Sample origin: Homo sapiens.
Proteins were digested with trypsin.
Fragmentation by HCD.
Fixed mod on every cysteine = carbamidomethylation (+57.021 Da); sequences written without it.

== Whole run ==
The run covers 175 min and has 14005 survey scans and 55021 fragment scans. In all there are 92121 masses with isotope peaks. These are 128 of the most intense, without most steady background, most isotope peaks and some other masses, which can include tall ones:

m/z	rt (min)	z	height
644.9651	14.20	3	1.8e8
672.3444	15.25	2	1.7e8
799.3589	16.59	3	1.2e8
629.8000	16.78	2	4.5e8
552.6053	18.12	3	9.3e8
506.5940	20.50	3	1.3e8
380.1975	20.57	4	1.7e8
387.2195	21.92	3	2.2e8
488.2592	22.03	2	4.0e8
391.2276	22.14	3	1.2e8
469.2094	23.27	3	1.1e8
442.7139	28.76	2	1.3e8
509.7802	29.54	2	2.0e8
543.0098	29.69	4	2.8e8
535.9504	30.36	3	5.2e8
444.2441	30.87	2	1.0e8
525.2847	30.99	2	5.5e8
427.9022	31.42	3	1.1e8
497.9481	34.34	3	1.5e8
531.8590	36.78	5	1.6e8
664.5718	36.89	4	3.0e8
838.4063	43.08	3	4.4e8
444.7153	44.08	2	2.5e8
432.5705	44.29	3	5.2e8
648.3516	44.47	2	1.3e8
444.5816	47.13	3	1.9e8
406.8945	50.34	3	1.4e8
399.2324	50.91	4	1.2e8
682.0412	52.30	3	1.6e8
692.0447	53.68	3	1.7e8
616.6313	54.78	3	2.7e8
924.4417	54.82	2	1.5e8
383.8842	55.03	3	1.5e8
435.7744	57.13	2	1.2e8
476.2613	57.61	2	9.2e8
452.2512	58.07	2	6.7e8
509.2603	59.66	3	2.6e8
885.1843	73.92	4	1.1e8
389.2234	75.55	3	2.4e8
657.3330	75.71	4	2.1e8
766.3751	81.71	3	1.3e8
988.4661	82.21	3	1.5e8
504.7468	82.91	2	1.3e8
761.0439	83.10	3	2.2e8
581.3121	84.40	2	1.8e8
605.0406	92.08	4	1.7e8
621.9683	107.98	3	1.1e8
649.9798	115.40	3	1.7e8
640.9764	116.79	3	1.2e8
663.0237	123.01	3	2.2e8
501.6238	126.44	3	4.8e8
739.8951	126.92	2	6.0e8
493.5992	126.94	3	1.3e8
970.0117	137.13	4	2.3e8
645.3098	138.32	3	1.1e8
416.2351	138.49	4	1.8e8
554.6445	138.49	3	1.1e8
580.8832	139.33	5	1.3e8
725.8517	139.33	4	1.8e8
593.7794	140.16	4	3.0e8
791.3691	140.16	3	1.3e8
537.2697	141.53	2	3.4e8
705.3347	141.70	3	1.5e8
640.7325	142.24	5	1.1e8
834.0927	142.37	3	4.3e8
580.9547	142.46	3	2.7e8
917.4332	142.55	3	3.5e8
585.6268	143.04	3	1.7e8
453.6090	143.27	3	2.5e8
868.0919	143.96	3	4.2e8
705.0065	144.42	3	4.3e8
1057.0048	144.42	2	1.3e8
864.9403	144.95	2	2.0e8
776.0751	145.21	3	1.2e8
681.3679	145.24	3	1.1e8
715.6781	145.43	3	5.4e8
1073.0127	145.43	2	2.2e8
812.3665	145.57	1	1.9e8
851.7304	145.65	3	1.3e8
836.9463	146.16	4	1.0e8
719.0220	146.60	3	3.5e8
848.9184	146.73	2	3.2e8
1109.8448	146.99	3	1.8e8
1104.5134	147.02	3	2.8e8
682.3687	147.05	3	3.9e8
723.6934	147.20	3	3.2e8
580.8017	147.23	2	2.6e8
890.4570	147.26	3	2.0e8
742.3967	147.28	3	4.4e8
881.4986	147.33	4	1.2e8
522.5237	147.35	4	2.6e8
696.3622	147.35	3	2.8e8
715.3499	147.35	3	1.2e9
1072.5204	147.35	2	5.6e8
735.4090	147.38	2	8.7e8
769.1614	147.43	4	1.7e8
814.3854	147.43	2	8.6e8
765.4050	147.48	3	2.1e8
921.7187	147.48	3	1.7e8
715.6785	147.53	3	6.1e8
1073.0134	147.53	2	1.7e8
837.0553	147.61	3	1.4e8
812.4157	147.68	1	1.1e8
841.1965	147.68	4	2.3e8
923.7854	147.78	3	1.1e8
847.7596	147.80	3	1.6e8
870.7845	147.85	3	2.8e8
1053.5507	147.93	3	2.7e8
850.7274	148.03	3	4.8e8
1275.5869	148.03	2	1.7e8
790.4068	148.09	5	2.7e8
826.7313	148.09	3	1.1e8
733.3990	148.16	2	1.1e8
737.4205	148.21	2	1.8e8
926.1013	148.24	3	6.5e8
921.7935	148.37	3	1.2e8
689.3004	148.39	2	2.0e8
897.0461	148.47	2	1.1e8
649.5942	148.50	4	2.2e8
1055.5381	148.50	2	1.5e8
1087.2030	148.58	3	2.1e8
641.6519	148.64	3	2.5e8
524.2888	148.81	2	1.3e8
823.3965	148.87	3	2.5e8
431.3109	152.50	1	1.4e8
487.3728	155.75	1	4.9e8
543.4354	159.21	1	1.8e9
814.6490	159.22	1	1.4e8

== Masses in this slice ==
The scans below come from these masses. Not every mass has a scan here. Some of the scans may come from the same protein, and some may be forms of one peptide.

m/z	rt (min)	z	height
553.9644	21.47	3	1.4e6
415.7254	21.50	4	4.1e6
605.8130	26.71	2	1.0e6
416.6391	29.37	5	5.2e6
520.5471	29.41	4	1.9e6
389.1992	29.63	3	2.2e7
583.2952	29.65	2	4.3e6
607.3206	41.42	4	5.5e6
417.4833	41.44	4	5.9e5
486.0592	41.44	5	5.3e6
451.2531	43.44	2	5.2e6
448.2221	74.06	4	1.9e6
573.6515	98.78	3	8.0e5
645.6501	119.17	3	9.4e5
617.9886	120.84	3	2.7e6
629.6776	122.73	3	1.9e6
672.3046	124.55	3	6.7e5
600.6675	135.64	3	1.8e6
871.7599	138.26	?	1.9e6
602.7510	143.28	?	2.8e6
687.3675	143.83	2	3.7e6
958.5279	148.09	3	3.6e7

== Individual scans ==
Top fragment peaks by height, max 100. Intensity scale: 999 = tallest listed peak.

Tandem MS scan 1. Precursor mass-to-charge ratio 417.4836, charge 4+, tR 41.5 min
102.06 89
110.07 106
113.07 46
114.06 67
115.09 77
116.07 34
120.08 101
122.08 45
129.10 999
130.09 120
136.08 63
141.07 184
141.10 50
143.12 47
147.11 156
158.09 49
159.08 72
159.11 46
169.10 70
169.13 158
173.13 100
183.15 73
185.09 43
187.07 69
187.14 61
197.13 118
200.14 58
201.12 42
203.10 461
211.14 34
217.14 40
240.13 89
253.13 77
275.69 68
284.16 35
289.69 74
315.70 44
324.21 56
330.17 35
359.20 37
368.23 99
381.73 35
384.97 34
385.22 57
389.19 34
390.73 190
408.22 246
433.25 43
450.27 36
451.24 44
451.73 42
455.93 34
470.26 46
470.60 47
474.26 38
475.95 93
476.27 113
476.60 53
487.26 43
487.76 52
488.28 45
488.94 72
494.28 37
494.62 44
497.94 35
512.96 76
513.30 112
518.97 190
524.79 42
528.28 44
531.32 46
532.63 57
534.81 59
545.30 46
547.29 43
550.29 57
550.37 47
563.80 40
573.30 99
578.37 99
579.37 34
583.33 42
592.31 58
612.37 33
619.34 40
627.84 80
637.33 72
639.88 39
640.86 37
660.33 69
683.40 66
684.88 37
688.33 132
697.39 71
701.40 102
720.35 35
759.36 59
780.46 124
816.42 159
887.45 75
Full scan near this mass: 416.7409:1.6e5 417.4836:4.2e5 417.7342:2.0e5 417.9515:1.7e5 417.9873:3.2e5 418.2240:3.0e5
Peak identities: y2 (203.10), y6 (612.37), y7 (683.40), y8 (780.46), y8^2+ (390.73), y14^3+ (494.28), y15^3+ (532.63), b2 (187.07), b7 (759.36), b8 (887.45), b10^2+ (528.28), b11^2+ (563.80), b12^2+ (627.84), b13^3+ (451.24), b14^3+ (488.94), y2-18 (185.09), y8-18^2+ (381.73), a2 (159.08), immonium E (102.06), y14^3+ M+1 (494.62)
Likeliest peptide: ADSRESLKPAAKPLPS (confident)
From: Microtubule-associated protein 1B (MAP1B, P46821)

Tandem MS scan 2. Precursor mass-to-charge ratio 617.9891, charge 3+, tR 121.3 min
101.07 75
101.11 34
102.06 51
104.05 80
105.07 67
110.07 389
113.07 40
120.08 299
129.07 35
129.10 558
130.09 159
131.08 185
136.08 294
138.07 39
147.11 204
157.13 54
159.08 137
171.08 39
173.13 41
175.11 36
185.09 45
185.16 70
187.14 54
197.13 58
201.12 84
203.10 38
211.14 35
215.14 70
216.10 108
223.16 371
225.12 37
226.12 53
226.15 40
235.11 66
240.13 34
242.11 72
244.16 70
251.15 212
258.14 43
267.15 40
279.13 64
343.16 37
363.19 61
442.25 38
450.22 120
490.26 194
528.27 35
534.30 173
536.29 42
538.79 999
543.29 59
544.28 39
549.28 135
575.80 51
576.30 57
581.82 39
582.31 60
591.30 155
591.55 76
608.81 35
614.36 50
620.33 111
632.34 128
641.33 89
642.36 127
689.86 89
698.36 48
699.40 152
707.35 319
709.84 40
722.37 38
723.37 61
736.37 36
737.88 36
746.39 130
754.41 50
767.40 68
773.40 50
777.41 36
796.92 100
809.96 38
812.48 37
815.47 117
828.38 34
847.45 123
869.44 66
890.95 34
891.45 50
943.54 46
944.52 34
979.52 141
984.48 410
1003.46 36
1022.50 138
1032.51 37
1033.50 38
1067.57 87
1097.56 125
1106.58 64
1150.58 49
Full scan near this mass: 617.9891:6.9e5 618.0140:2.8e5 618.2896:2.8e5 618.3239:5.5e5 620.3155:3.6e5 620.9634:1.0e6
Peak identities: y1 (147.11), y3 (363.19), y4 (450.22), y5 (549.28), y6 (620.33), y7 (707.35), y10 (1022.50), y11 (1150.58), y11^2+ (575.80), y12^2+ (632.34), y13^2+ (689.86), y14^2+ (746.39), y15^2+ (796.92), y16^2+ (847.45), y17^2+ (890.95), b2 (159.08), b10 (1032.51), y1-18 (129.10), y1-17 (130.09), y2-18 (258.14), y14-17^2+ (737.88), b3-18 (242.11), b4-18 (343.16), a2 (131.08), immonium K (101.11), immonium E (102.06), y11^2+ M+1 (576.30), y17^2+ M+1 (891.45)
Likeliest peptide: ASTTLDIKDSISAVSSEK (confident)
From: Microtubule-associated protein 1B (MAP1B, P46821)

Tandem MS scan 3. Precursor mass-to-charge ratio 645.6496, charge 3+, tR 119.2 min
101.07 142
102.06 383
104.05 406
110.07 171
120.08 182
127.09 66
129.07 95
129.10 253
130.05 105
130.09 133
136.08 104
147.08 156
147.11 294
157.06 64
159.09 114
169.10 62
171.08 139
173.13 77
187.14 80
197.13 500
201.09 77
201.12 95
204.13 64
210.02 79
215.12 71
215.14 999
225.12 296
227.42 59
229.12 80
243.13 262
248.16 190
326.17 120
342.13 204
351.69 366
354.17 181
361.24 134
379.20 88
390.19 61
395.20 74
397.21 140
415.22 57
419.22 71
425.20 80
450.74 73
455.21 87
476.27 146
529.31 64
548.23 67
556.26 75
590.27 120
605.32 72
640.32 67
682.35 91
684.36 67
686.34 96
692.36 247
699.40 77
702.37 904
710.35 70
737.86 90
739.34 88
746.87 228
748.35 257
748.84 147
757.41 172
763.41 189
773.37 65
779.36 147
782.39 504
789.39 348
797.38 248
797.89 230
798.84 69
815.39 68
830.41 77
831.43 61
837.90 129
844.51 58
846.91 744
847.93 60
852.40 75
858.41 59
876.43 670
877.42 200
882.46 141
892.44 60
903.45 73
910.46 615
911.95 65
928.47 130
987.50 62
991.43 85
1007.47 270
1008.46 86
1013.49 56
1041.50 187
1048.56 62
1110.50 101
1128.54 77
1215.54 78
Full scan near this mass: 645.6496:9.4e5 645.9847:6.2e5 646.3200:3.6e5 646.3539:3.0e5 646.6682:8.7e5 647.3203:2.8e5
Peak identities: y1 (147.11), y2 (248.16), y3 (361.24), y4 (476.27), y5 (605.32), y6 (702.37), y6^2+ (351.69), y7 (789.39), y7^2+ (395.20), y8 (876.43), y9 (1007.47), y12^2+ (682.35), y13^2+ (746.87), y14^2+ (782.39), y15^2+ (846.91), y16^2+ (903.45), b2 (243.13), b7 (815.39), b8 (928.47), y1-18 (129.10), y1-17 (130.09), y6-18 (684.36), y8-18 (858.41), y13-18^2+ (737.86), y14-18^2+ (773.37), y15-18^2+ (837.90), b2-18 (225.12), b3-18 (354.17), b4-18 (425.20), b6-18 (710.35), b7-18 (797.38), b8-18 (910.46), b9-18 (1041.50), b10-18 (1128.54), a1 (102.06), a2 (215.14), int(SL-28) (173.13), int(EA) (201.09), int(SL) (201.12), int(DL) (229.12), int(PED) (342.13), int(PEDL) (455.21), int(PEDLT) (556.26), immonium M (104.05)
Likeliest peptide: ELEAERSLMSSPEDLTK (confident)
From: Microtubule-associated protein 1B (MAP1B, P46821)

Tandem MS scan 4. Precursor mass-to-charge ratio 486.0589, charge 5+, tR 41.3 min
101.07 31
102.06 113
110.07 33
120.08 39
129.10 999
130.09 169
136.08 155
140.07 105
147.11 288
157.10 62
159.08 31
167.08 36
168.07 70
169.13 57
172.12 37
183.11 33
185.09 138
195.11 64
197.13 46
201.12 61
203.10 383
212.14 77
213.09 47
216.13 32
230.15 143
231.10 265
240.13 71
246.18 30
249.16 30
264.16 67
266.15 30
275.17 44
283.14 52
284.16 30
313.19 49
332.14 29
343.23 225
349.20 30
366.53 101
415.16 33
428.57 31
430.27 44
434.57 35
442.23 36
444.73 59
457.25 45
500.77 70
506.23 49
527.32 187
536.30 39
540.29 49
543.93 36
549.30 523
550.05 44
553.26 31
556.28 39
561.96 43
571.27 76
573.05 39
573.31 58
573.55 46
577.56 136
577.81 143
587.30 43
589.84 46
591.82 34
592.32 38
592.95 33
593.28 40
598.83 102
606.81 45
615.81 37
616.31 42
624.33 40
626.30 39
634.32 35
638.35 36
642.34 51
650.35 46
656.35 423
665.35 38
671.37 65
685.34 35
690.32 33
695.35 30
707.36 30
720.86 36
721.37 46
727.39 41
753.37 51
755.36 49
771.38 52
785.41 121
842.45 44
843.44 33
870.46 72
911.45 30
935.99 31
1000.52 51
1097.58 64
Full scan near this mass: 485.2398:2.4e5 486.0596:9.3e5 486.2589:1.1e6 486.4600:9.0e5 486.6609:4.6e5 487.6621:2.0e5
Peak identities: y1 (147.11), y2 (246.18), y3 (343.23), y3^2+ (172.12), y4 (430.27), y5 (527.32), y5^2+ (264.16), y6 (656.35), y7 (785.41), y8^2+ (457.25), y9 (1000.52), y9^2+ (500.77), y10 (1097.58), y10^2+ (549.30), y10^3+ (366.53), y11^2+ (598.83), y13^2+ (727.39), y15^2+ (842.45), y15^3+ (561.96), b2 (231.10), b3 (332.14), b11^2+ (615.81), b12^2+ (665.35), b19^3+ (695.35), y1-18 (129.10), y1-17 (130.09), y6-18 (638.35), y10-18^2+ (540.29), b2-18 (213.09), b4-18 (442.23), b11-18^2+ (606.81), a2 (203.10), int(PS-28) (157.10), int(PS-18) (167.08), int(VP-28) (169.13), int(VT-18) (183.11), int(PS) (185.09), int(VP) (197.13), int(VT) (201.12), int(TK-18) (212.14), int(SK) (216.13), int(TK) (230.15), int(PSV-18) (266.15), int(PSV) (284.16), int(KPS) (313.19), int(PSKEE) (571.27), int(PSVTEK) (642.34), immonium E (102.06), b11^2+ M+1 (616.31)
Likeliest peptide: TETKPSVTEKEVPSKEEPSPVK (confident)
From: Microtubule-associated protein 1B (MAP1B, P46821)

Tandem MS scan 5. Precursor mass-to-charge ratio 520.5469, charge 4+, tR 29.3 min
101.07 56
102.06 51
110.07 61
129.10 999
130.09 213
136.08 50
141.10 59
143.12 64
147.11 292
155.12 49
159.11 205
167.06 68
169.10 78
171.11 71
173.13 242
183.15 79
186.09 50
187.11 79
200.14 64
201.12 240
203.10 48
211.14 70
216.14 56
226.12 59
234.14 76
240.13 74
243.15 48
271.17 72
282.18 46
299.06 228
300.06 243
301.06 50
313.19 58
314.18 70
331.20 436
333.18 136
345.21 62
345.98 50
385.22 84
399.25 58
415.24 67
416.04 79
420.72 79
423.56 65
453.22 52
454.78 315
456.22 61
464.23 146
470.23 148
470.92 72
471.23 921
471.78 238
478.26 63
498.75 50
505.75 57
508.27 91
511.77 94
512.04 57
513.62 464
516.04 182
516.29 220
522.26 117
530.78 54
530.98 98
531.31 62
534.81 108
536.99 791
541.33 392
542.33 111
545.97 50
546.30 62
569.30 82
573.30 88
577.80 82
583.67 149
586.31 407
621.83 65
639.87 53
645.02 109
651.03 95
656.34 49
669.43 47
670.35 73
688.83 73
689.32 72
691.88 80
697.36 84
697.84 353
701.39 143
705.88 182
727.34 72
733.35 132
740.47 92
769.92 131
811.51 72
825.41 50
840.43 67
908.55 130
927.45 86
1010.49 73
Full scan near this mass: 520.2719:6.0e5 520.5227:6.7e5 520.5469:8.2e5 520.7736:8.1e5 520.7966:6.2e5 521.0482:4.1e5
Peak identities: y1 (147.11), y2 (234.14), y3 (331.20), y5 (541.33), y5^2+ (271.17), y6 (669.43), y7 (740.47), y8 (811.51), y9 (908.55), y9^2+ (454.78), y15^3+ (536.99), b4 (471.23), b9^2+ (522.26), b10^2+ (586.31), b11^3+ (423.56), b12^2+ (670.35), b13^2+ (705.88), b13^3+ (470.92), b14^2+ (769.92), b14^3+ (513.62), b15^3+ (545.97), b16^3+ (583.67), b18^3+ (645.02), y1-18 (129.10), y1-17 (130.09), y2-18 (216.14), y3-18 (313.19), b4-18 (453.22), b10-17^2+ (577.80), b13-17^2+ (697.36), a1 (101.07), parent-18^4+ (516.04), parent-17^4+ (516.29), int(PA-28) (141.10), int(PA) (169.10), int(PL-28) (183.15), int(AK) (200.14), int(PL) (211.14), int(PAA) (240.13), immonium E (102.06), b15^3+ M+1 (546.30)
Likeliest peptide: QRADSRESLKPAAKPLPSK (confident)
From: Microtubule-associated protein 1B (MAP1B, P46821)
Probable co-eluting peptide: LSVANKAPGTEGQQQVHGEK (4+, m/z 520.27): b2 (201.12), y3 (333.18), y4 (470.23), y5 (569.30), y9 (1010.49)

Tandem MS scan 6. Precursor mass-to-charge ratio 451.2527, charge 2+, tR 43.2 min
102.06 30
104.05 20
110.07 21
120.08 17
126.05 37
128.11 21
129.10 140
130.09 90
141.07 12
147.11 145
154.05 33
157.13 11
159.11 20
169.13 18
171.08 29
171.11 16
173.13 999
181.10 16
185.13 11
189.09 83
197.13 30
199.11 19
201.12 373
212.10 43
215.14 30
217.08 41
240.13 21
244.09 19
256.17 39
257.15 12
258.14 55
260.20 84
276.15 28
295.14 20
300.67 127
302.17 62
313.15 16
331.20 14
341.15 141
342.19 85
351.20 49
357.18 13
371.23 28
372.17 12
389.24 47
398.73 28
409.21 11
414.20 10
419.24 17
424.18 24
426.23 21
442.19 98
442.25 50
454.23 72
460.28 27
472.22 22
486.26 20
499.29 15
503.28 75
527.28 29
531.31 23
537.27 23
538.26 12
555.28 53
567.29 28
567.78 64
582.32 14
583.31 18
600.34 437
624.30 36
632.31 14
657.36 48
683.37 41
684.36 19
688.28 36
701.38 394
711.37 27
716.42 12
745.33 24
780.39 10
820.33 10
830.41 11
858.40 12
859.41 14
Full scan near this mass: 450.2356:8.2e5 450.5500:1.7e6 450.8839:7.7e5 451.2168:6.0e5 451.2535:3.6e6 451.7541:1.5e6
Peak identities: y1 (147.11), y2 (260.20), y3 (389.24), y4 (503.28), y5 (600.34), y5^2+ (300.67), y6 (701.38), y6^2+ (351.20), b2 (201.12), b3 (302.17), y1-18 (129.10), y1-17 (130.09), y3-18 (371.23), y4-17 (486.26), y5-18 (582.32), y5-17 (583.31), y6-18 (683.37), y6-18^2+ (342.19), y7-18^2+ (398.73), b6-18 (624.30), a2 (173.13), parent-18^2+ (442.25), int(TP-28) (171.11), int(TP-18) (181.10), int(LT-18) (197.13), int(TP) (199.11), int(PN) (212.10), int(LT) (215.14), int(NE) (244.09), int(TPN-18) (295.14), int(TPN) (313.15), int(PNE) (341.15), int(NEI) (357.18), int(LTPN) (426.23), int(TPNE) (442.19), int(PNEI) (454.23), immonium E (102.06)
Likeliest peptide: SLTPNEIK (confident)
From: Microtubule-associated protein 1B (MAP1B, P46821)

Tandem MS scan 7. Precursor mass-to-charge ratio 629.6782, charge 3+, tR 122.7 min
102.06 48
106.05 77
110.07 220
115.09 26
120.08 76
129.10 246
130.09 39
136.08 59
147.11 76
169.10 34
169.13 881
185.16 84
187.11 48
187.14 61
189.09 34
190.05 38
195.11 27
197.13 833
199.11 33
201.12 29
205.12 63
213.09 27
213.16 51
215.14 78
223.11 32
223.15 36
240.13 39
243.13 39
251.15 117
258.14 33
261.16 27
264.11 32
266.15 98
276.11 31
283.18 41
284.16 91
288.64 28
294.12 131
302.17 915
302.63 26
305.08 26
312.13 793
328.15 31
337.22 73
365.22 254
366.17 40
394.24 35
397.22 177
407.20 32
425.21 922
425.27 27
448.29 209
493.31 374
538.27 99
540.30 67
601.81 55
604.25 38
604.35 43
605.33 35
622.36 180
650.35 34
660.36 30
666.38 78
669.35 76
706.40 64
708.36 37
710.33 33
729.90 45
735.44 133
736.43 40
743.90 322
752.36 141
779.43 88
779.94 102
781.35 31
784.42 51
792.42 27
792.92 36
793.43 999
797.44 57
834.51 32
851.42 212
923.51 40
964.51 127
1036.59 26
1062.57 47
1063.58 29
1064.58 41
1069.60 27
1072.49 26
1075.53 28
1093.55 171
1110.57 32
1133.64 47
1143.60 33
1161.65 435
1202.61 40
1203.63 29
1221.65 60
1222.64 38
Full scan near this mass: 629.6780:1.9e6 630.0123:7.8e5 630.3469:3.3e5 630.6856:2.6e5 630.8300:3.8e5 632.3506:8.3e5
Peak identities: y1 (106.05), y2 (205.12), y3 (302.17), y7 (666.38), y9 (923.51), y10 (1036.59), b3 (312.13), b4 (425.21), b7 (752.36), b8 (851.42), b9 (964.51), b10 (1093.55), b11 (1221.65), b14^2+ (743.90), b15^2+ (793.43), y2-18 (187.11), y3-18 (284.16), y15-17^2+ (779.94), b3-18 (294.12), b4-18 (407.20), b10-18^2+ (538.27), b11-18 (1203.63), b15-18^2+ (784.42), a4 (397.22), int(PA) (169.10), int(VP-28) (169.13), int(VI-28) (185.16), int(PP) (195.11), int(VP) (197.13), int(PT) (199.11), int(VI) (213.16), int(IE-28) (215.14), int(HL-28) (223.15), int(EK-18) (240.13), int(IE) (243.13), int(HL) (251.15), int(EK) (258.14), int(PPA) (266.15), int(PTE) (328.15), int(PPAV) (365.22), int(KPPA) (394.24), int(PTEVI) (540.30), int(PTEVIE) (669.35), immonium E (102.06), immonium H (110.07)
Likeliest peptide: SSHLPTEVIEKPPAVPVS (confident)
From: Microtubule-associated protein 1B (MAP1B, P46821)

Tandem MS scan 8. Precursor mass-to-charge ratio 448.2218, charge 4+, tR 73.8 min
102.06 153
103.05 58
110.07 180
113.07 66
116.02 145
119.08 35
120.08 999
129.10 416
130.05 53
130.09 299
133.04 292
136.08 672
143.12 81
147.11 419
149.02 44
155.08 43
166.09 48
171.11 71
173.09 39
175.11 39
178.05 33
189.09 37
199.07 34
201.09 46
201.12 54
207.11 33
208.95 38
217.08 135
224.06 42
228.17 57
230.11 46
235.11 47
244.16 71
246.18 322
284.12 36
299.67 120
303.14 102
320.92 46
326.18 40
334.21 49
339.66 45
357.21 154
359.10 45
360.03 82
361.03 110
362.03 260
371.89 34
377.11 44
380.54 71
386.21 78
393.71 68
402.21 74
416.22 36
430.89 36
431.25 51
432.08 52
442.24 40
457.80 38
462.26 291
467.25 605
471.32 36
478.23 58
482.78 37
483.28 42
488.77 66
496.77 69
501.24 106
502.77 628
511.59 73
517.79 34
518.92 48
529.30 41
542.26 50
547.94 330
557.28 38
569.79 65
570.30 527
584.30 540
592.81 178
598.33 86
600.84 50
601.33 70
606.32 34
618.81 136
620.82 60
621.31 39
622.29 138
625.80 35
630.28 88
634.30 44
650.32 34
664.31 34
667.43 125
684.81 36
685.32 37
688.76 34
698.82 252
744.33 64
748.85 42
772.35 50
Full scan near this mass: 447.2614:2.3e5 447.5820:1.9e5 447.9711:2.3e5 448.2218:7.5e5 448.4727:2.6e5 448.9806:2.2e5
Peak identities: y1 (147.11), y2 (246.18), y4 (462.26), y5 (622.29), y13^3+ (518.92), y14^3+ (547.94), b2 (235.11), b8^2+ (467.25), b9^2+ (502.77), b10^2+ (584.30), b11^2+ (664.31), b13^2+ (772.35), y1-18 (129.10), y1-17 (130.09), y2-18 (228.17), y3-18 (357.21), b12-18^2+ (698.82), a2 (207.11), int(SE-28) (189.09), int(SE-18) (199.07), int(SE) (217.08), int(CSE-18) (359.10), int(CSE) (377.11), int(SRSA) (402.21), immonium E (102.06), immonium F (120.08), immonium C(cam) (133.04), immonium Y (136.08)
Likeliest peptide: FSRSALRDAYCSEVK as its M+1 isotope (confident)
From: Microtubule-associated protein 1B (MAP1B, P46821)

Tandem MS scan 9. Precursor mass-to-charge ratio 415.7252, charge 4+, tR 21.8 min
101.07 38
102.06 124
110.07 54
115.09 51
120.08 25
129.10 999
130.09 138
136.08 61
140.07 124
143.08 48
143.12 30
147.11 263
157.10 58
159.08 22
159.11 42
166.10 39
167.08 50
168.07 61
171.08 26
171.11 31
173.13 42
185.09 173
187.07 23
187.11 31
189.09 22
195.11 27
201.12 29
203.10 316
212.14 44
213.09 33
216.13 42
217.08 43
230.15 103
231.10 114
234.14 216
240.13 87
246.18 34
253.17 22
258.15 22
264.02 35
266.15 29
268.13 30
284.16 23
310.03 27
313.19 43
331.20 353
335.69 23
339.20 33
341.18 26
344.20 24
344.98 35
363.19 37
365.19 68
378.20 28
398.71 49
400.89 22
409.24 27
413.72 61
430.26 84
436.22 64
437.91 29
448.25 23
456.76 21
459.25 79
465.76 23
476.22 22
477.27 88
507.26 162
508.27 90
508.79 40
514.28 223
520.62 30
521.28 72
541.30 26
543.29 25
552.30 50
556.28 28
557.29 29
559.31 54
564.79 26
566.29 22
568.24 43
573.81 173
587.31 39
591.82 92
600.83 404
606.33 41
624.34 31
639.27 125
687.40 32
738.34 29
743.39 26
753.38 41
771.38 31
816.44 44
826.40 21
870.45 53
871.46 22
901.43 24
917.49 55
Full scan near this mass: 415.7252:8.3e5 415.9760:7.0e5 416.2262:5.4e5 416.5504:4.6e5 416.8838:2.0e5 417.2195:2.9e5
Relative to scan 4, this peptide measures about 766.39 Da lighter. The peaks in common include that scan's b2 and y1. Shifted by that mass, divided by the ion's charge: scan 4's y10 to 331.20 (y3 here), y10^2+ to 166.10 (y3^2+ here), y13^2+ to 344.20 (y6^2+ here), y15^2+ to 459.25 (y8^2+ here).
Peak identities: y1 (147.11), y2 (234.14), y3 (331.20), y3^2+ (166.10), y4 (430.26), y5 (559.31), y6 (687.40), y6^2+ (344.20), y7 (816.44), y8 (917.49), y8^2+ (459.25), y9^2+ (508.79), y10^2+ (552.30), y11^2+ (600.83), y11^3+ (400.89), y13^3+ (477.27), b2 (231.10), b5 (557.29), b7 (743.39), y1-18 (129.10), y1-17 (130.09), y2-18 (216.13), y3-18 (313.19), y3-18^2+ (157.10), y5-18 (541.30), y6-17^2+ (335.69), y10-18^2+ (543.29), y11-18^2+ (591.82), b2-18 (213.09), b7-18^2+ (363.19), b8-18^2+ (413.72), a2 (203.10), int(PSV-18) (266.15), int(PSV) (284.16), immonium E (102.06)
Likeliest peptide: TETKPSVTEKEVPSK (confident)
From: Microtubule-associated protein 1B (MAP1B, P46821)

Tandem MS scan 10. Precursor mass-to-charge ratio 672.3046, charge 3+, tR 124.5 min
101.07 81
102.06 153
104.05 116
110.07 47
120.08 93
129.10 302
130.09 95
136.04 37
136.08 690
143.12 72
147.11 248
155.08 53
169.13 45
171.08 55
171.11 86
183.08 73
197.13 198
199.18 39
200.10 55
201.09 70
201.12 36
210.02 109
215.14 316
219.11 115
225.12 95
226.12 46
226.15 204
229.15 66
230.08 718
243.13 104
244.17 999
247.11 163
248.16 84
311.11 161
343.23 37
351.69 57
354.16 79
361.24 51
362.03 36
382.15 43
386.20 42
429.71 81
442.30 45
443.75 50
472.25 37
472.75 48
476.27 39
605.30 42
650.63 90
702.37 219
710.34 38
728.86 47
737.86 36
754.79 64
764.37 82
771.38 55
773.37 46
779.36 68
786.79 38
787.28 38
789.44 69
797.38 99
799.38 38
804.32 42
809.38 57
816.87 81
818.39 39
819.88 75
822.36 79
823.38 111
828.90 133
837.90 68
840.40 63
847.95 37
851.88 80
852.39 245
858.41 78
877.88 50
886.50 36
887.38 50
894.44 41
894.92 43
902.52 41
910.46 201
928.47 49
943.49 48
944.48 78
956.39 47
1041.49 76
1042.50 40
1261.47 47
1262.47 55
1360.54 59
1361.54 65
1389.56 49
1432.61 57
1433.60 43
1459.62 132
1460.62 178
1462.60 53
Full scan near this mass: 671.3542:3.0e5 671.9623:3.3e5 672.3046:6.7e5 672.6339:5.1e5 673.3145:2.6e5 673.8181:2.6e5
Compared with scan 3, the neutral mass is about 79.97 Da heavier. Shared peaks include that scan's b2, b8, y1, y2, y3, y4, y6 and y6^2+. Moved by the same mass: scan 3's y8 to 956.39.
Peak identities: y1 (147.11), y2 (248.16), y3 (361.24), y4 (476.27), y6 (702.37), y6^2+ (351.69), y8 (956.39), b2 (243.13), b8 (928.47), y1-18 (129.10), y1-17 (130.09), y3-18 (343.23), y7-98 (771.38), y7-98^2+ (386.20), y8-98 (858.41), y8-98^2+ (429.71), y13-98^2+ (737.86), y15-98^2+ (837.90), y15-18^2+ (877.88), y16-98^2+ (894.44), b2-18 (225.12), b3-18 (354.16), b7-18 (797.38), b8-18 (910.46), a1 (102.06), a2 (215.14), immonium M (104.05)
Likeliest peptide: ELEAERSLMSS[Phospho]PEDLTK (probable)
From: Microtubule-associated protein 1B (MAP1B, P46821)

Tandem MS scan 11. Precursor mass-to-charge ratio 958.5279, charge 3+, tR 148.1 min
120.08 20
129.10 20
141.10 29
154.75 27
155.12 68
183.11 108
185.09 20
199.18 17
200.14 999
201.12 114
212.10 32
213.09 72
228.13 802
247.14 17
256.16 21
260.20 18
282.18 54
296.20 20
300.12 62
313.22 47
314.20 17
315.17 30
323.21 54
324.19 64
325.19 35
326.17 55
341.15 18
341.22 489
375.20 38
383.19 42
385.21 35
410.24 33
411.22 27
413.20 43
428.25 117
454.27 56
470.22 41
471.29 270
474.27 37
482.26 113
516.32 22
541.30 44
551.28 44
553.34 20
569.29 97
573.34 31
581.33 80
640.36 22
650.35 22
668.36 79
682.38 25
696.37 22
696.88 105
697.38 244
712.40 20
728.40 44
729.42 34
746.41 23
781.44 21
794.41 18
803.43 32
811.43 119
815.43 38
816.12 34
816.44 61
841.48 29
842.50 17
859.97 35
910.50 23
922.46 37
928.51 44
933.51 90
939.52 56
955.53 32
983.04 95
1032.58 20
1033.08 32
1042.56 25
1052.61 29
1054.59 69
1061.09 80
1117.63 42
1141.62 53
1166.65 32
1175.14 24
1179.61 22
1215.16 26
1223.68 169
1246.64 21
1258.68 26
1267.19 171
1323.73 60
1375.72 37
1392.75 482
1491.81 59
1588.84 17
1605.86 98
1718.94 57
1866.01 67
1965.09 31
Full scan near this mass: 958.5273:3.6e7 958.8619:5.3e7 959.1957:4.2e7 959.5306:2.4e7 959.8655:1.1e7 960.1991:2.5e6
Peak identities: y2 (260.20), y4 (471.29), y6 (697.38), y7 (811.43), y8 (939.52), y9 (1052.61), y10 (1166.65), y12 (1392.75), y12^2+ (696.88), y13 (1491.81), y13^2+ (746.41), y14 (1605.86), y14^2+ (803.43), y15 (1718.94), y15^2+ (859.97), y16 (1866.01), y16^2+ (933.51), y17 (1965.09), y17^2+ (983.04), y18^2+ (1032.58), y19^2+ (1061.09), y20^2+ (1117.63), y21^2+ (1175.14), y22^2+ (1223.68), y23^2+ (1267.19), y24^2+ (1323.73), b2 (228.13), b3 (341.22), b4 (428.25), y1-18 (129.10), y12-17 (1375.72), y14-17 (1588.84), y22-17^2+ (1215.16), y23-17^2+ (1258.68), b3-18 (323.21), b3-17 (324.19), b4-18 (410.24), b4-17 (411.22), a2 (200.14), a3 (313.22), int(IS-18) (183.11), int(SP) (185.09), int(IS) (201.12), int(NP) (212.10), int(PD) (213.09), int(VF) (247.14), int(GVV) (256.16), int(SPD) (300.12), int(PNI) (325.19), int(PDL) (326.17), int(PEN) (341.15), int(FLN) (375.20), int(PDLG) (383.19), int(DLGV) (385.21), int(ISPD) (413.20), int(VFLN) (474.27), int(PDLGV) (482.26), int(PEPNI) (551.28), int(PDLGVV) (581.33), int(PENLKN) (696.37), immonium F (120.08), y18^2+ M+1 (1033.08)
Likeliest peptide: NLISPDLGVVFLNVPENLKNPEPNIK (confident)
From: Microtubule-associated protein 1B (MAP1B, P46821)

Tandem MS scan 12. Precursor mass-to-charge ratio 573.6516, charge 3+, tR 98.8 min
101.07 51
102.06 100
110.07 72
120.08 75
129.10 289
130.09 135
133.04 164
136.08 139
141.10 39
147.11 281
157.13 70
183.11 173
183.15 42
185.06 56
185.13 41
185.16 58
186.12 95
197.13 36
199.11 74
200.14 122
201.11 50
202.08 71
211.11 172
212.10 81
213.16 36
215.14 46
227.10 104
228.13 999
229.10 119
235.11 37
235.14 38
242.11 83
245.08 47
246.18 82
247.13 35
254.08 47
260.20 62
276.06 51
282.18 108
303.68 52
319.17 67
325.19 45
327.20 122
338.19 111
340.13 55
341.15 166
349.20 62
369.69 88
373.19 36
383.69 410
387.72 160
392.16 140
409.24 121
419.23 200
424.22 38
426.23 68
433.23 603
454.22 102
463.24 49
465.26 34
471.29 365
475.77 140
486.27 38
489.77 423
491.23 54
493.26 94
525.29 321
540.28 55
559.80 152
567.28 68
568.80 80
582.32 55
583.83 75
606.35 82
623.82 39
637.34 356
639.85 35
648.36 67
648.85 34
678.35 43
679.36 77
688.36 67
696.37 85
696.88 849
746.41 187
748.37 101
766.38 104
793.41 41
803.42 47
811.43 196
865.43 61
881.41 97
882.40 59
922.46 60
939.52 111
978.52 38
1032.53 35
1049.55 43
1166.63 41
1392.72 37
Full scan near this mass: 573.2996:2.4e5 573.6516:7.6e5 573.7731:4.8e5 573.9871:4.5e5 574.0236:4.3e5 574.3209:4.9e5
Relative to scan 11, the neutral mass is about 1154.63 Da lighter. Recurring here: that scan's y2, y4, y7, y8, y12^2+, y13^2+ and y14^2+.
Peak identities: y1 (147.11), y2 (260.20), y4 (471.29), y6^2+ (349.20), y7 (811.43), y8 (939.52), y10^2+ (583.83), y11^2+ (648.36), y12^2+ (696.88), y13^2+ (746.41), y14^2+ (803.42), b2 (228.13), b3 (327.20), y1-18 (129.10), y1-17 (130.09), y5-18 (582.32), y7-18 (793.41), y11-17^2+ (639.85), y12-17^2+ (688.36), b2-17 (211.11), a2 (200.14), int(PNI) (325.19), int(PEN) (341.15), int(PENLKN) (696.37), immonium E (102.06)
Likeliest peptide: LNVPENLKNPEPNIK (confident)
From: Microtubule-associated protein 1B (MAP1B, P46821)

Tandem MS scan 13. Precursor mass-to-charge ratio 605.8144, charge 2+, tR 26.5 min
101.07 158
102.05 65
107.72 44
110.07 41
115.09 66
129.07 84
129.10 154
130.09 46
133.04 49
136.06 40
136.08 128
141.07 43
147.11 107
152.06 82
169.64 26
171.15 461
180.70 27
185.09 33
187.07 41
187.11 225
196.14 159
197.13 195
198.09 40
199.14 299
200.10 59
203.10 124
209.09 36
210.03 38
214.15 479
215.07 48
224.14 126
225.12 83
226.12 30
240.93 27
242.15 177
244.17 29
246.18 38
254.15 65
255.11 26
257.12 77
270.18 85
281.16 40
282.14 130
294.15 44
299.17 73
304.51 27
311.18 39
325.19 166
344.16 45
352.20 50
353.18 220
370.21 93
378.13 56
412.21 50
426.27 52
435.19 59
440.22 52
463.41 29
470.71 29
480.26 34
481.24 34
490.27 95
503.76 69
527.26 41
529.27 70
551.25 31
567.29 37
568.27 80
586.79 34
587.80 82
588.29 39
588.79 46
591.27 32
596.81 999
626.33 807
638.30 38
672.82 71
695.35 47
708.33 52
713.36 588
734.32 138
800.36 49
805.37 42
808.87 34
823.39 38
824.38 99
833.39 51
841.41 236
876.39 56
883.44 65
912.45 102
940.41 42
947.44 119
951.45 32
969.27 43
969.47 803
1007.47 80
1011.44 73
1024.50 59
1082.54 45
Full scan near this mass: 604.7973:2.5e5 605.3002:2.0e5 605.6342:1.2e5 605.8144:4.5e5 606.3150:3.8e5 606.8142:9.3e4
Peak identities: y2 (187.11), y5 (529.27), y6 (626.33), y7 (713.36), y8 (841.41), y9 (912.45), y10 (969.47), b2 (242.15), b3 (299.17), b4 (370.21), y7-18 (695.35), y8-17 (824.38), y8-18^2+ (412.21), b2-18 (224.14), b2-17 (225.12), b3-18 (281.16), b3-17 (282.14), b4-18 (352.20), b4-17 (353.18), b5-18 (480.26), b5-17 (481.24), b6-18 (567.29), b6-17 (568.27), b10-18^2+ (503.76), a1 (101.07), a2 (214.15), parent-18^2+ (596.81), int(GA) (129.07), int(SP) (185.09), int(AQ) (200.10), int(GAQ) (257.12), int(PGR) (311.18), int(PGRE) (440.22), immonium E (102.05)
Likeliest peptide: QLGAQSPGREPA (confident)
From: Microtubule-associated protein 1B (MAP1B, P46821)

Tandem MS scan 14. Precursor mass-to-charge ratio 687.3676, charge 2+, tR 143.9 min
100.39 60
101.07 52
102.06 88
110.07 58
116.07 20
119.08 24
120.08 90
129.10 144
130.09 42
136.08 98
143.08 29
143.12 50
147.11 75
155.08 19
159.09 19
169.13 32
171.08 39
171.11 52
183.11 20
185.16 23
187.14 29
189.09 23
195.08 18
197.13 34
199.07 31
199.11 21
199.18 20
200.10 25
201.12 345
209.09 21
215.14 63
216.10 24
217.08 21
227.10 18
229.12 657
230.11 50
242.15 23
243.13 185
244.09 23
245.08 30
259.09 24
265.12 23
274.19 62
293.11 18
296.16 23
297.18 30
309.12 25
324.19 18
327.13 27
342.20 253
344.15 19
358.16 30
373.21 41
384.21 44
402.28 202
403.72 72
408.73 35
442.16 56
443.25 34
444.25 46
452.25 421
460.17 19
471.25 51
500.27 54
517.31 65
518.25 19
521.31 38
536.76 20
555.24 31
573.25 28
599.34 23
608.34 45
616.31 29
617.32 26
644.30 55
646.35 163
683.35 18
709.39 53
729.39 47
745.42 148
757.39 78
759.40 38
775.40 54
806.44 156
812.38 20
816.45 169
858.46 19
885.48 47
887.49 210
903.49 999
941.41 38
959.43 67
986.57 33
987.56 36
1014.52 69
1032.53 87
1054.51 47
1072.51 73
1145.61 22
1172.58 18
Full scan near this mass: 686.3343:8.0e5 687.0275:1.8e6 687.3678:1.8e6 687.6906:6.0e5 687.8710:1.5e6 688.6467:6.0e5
Peak identities: y1 (147.11), y5 (521.31), y6 (608.34), y7 (709.39), y8 (806.44), y8^2+ (403.72), y9 (903.49), y9^2+ (452.25), y10 (1032.53), y11 (1145.61), b2 (229.12), b3 (342.20), b4 (471.25), y1-18 (129.10), y1-17 (130.09), y6-17^2+ (296.16), y9-18 (885.48), y10-18 (1014.52), b3-18 (324.19), a2 (201.12), a4 (443.25), int(TS-18) (171.08), int(PT-28) (171.11), int(TS) (189.09), int(PT) (199.11), int(EP-18) (209.09), int(LE-28) (215.14), int(EP) (227.10), int(LE) (243.13), immonium E (102.06), immonium F (120.08)
Likeliest peptide: DLLEPPTSGGFLK (possible); or DILEPPTSGGFLK (possible)
I/L variants: identical fragment masses.
From: Microtubule-associated protein 1B (MAP1B, P46821) (or a close relative)

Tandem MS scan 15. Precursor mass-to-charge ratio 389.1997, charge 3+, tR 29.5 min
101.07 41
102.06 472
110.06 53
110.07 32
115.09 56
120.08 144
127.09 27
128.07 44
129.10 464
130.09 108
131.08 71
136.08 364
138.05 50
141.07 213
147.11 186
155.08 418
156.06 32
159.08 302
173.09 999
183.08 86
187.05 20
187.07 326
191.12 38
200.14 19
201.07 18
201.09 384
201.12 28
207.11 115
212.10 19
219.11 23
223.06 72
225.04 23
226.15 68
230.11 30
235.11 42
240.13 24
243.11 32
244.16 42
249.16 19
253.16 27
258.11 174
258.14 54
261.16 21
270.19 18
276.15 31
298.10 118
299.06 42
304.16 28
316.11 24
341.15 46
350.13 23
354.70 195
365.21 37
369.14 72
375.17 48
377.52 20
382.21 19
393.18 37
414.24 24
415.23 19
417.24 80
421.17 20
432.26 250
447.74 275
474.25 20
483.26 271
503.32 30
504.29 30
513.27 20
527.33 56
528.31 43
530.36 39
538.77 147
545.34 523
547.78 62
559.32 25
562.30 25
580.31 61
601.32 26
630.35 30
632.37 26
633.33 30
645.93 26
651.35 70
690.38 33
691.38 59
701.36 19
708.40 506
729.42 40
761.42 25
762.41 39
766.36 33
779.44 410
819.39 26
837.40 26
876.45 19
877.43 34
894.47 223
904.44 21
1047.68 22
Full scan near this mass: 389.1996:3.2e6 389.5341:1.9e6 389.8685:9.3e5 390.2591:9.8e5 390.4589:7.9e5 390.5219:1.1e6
Peak identities: y1 (147.11), y2 (276.15), y3 (432.26), y4 (545.34), y5 (708.40), y5^2+ (354.70), y6 (779.44), y7 (894.47), y7^2+ (447.74), y8^2+ (483.26), y9^2+ (547.78), b2 (201.09), y1-18 (129.10), y1-17 (130.09), y2-18 (258.14), y3-18 (414.24), y3-17 (415.23), y4-18 (527.33), y4-17 (528.31), y5-17 (691.38), y6-18 (761.42), y6-17 (762.41), y7-18 (876.45), y7-17 (877.43), y8-18^2+ (474.25), y9-18^2+ (538.77), b2-18 (183.08), b4-18 (369.14), a2 (173.09), int(AD-28) (159.08), int(AD) (187.07), int(AY-28) (207.11), int(AY) (235.11), int(ADA) (258.11), int(IR) (270.19), int(EAD-18) (298.10), int(EAD) (316.11), int(DAY) (350.13), int(ADAY) (421.17), int(YIRE) (562.30), immonium E (102.06), immonium Y (136.08)
Likeliest peptide: AEADAYIREK (confident)
From: Microtubule-associated protein 1B (MAP1B, P46821)

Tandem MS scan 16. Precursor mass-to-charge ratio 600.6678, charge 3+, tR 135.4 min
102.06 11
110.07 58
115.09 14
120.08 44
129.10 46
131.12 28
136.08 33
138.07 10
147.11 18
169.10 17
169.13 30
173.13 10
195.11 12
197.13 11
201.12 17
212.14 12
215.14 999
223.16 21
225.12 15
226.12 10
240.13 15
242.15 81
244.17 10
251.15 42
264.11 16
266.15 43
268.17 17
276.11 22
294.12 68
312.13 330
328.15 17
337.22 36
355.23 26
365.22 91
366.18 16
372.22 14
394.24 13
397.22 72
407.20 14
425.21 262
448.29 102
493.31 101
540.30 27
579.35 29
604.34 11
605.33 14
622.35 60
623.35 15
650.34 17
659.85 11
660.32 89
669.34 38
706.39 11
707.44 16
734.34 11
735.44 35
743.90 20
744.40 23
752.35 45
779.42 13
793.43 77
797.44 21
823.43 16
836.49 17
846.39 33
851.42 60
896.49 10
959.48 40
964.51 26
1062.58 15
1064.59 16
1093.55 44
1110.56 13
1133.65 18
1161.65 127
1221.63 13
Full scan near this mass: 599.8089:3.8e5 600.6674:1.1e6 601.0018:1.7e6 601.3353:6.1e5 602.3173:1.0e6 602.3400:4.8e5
Relative to scan 7, this peptide measures about 87.03 Da lighter. Shared peaks include scan 7's b3, b4, b7, b8, b9, b10, b14^2+ and b15^2+. Shifted by that mass: that scan's y3 to 215.14 (y2 here), y7 to 579.35 (y6 here), y9 to 836.49 (y8 here).
Peak identities: y2 (215.14), y6 (579.35), y7 (707.44), y8 (836.49), b3 (312.13), b4 (425.21), b7 (752.35), b8 (851.42), b9 (964.51), b10 (1093.55), b12^2+ (659.85), b14^2+ (743.90), b15^2+ (793.43), y2-18 (197.13), b3-18 (294.12), b4-18 (407.20), b7-18 (734.34), a4 (397.22), a8 (823.43), int(PA) (169.10), int(PP) (195.11), int(HL-28) (223.16), int(HL) (251.15), int(PPA) (266.15), int(PAV) (268.17), int(PTE) (328.15), int(PPAV) (365.22), int(KPPA) (394.24), int(PTEVI) (540.30), int(PTEVIE) (669.34), immonium E (102.06), immonium H (110.07), b14^2+ M+1 (744.40)
Likeliest peptide: SSHLPTEVIEKPPAVPV (confident)
From: Microtubule-associated protein 1B (MAP1B, P46821)

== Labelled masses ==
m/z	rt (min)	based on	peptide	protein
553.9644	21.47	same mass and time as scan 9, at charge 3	TETKPSVTEKEVPSK	MAP1B
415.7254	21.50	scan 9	TETKPSVTEKEVPSK	MAP1B
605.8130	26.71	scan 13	QLGAQSPGREPA	MAP1B
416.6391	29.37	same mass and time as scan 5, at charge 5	QRADSRESLKPAAKPLPSK	MAP1B
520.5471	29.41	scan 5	QRADSRESLKPAAKPLPSK	MAP1B
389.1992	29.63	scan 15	AEADAYIREK	MAP1B
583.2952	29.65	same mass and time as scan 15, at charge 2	AEADAYIREK	MAP1B
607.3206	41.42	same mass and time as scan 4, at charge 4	TETKPSVTEKEVPSKEEPSPVK	MAP1B
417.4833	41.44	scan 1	ADSRESLKPAAKPLPS	MAP1B
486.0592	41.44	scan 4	TETKPSVTEKEVPSKEEPSPVK	MAP1B
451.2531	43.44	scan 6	SLTPNEIK	MAP1B
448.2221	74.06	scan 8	FSRSALRDAYCSEVK as its M+1 isotope	MAP1B
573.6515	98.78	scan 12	LNVPENLKNPEPNIK	MAP1B
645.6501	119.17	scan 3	ELEAERSLMSSPEDLTK	MAP1B
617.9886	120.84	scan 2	ASTTLDIKDSISAVSSEK	MAP1B
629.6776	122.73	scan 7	SSHLPTEVIEKPPAVPVS	MAP1B
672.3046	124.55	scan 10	ELEAERSLMSS[Phospho]PEDLTK	MAP1B
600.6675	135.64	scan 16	SSHLPTEVIEKPPAVPV	MAP1B
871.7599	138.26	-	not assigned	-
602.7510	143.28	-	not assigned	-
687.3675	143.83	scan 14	DLLEPPTSGGFLK (I or L uncertain)	MAP1B (or a close relative)
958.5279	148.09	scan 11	NLISPDLGVVFLNVPENLKNPEPNIK	MAP1B

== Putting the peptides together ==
- Scans 1, 2, 3, 4, 5, 6, 7, 8, 9, 10, 11, 12, 13, 14, 15 and 16: 15 peptides of Microtubule-associated protein 1B (MAP1B, P46821). These scans cover residues 244-256, 348-373, 537-555, 596-617, 822-838, 980-989, 1071-1082, 1218-1250, 1280-1287 and 1345-1362 of its 2468 residues. 1 of the peptides could also come from a close relative.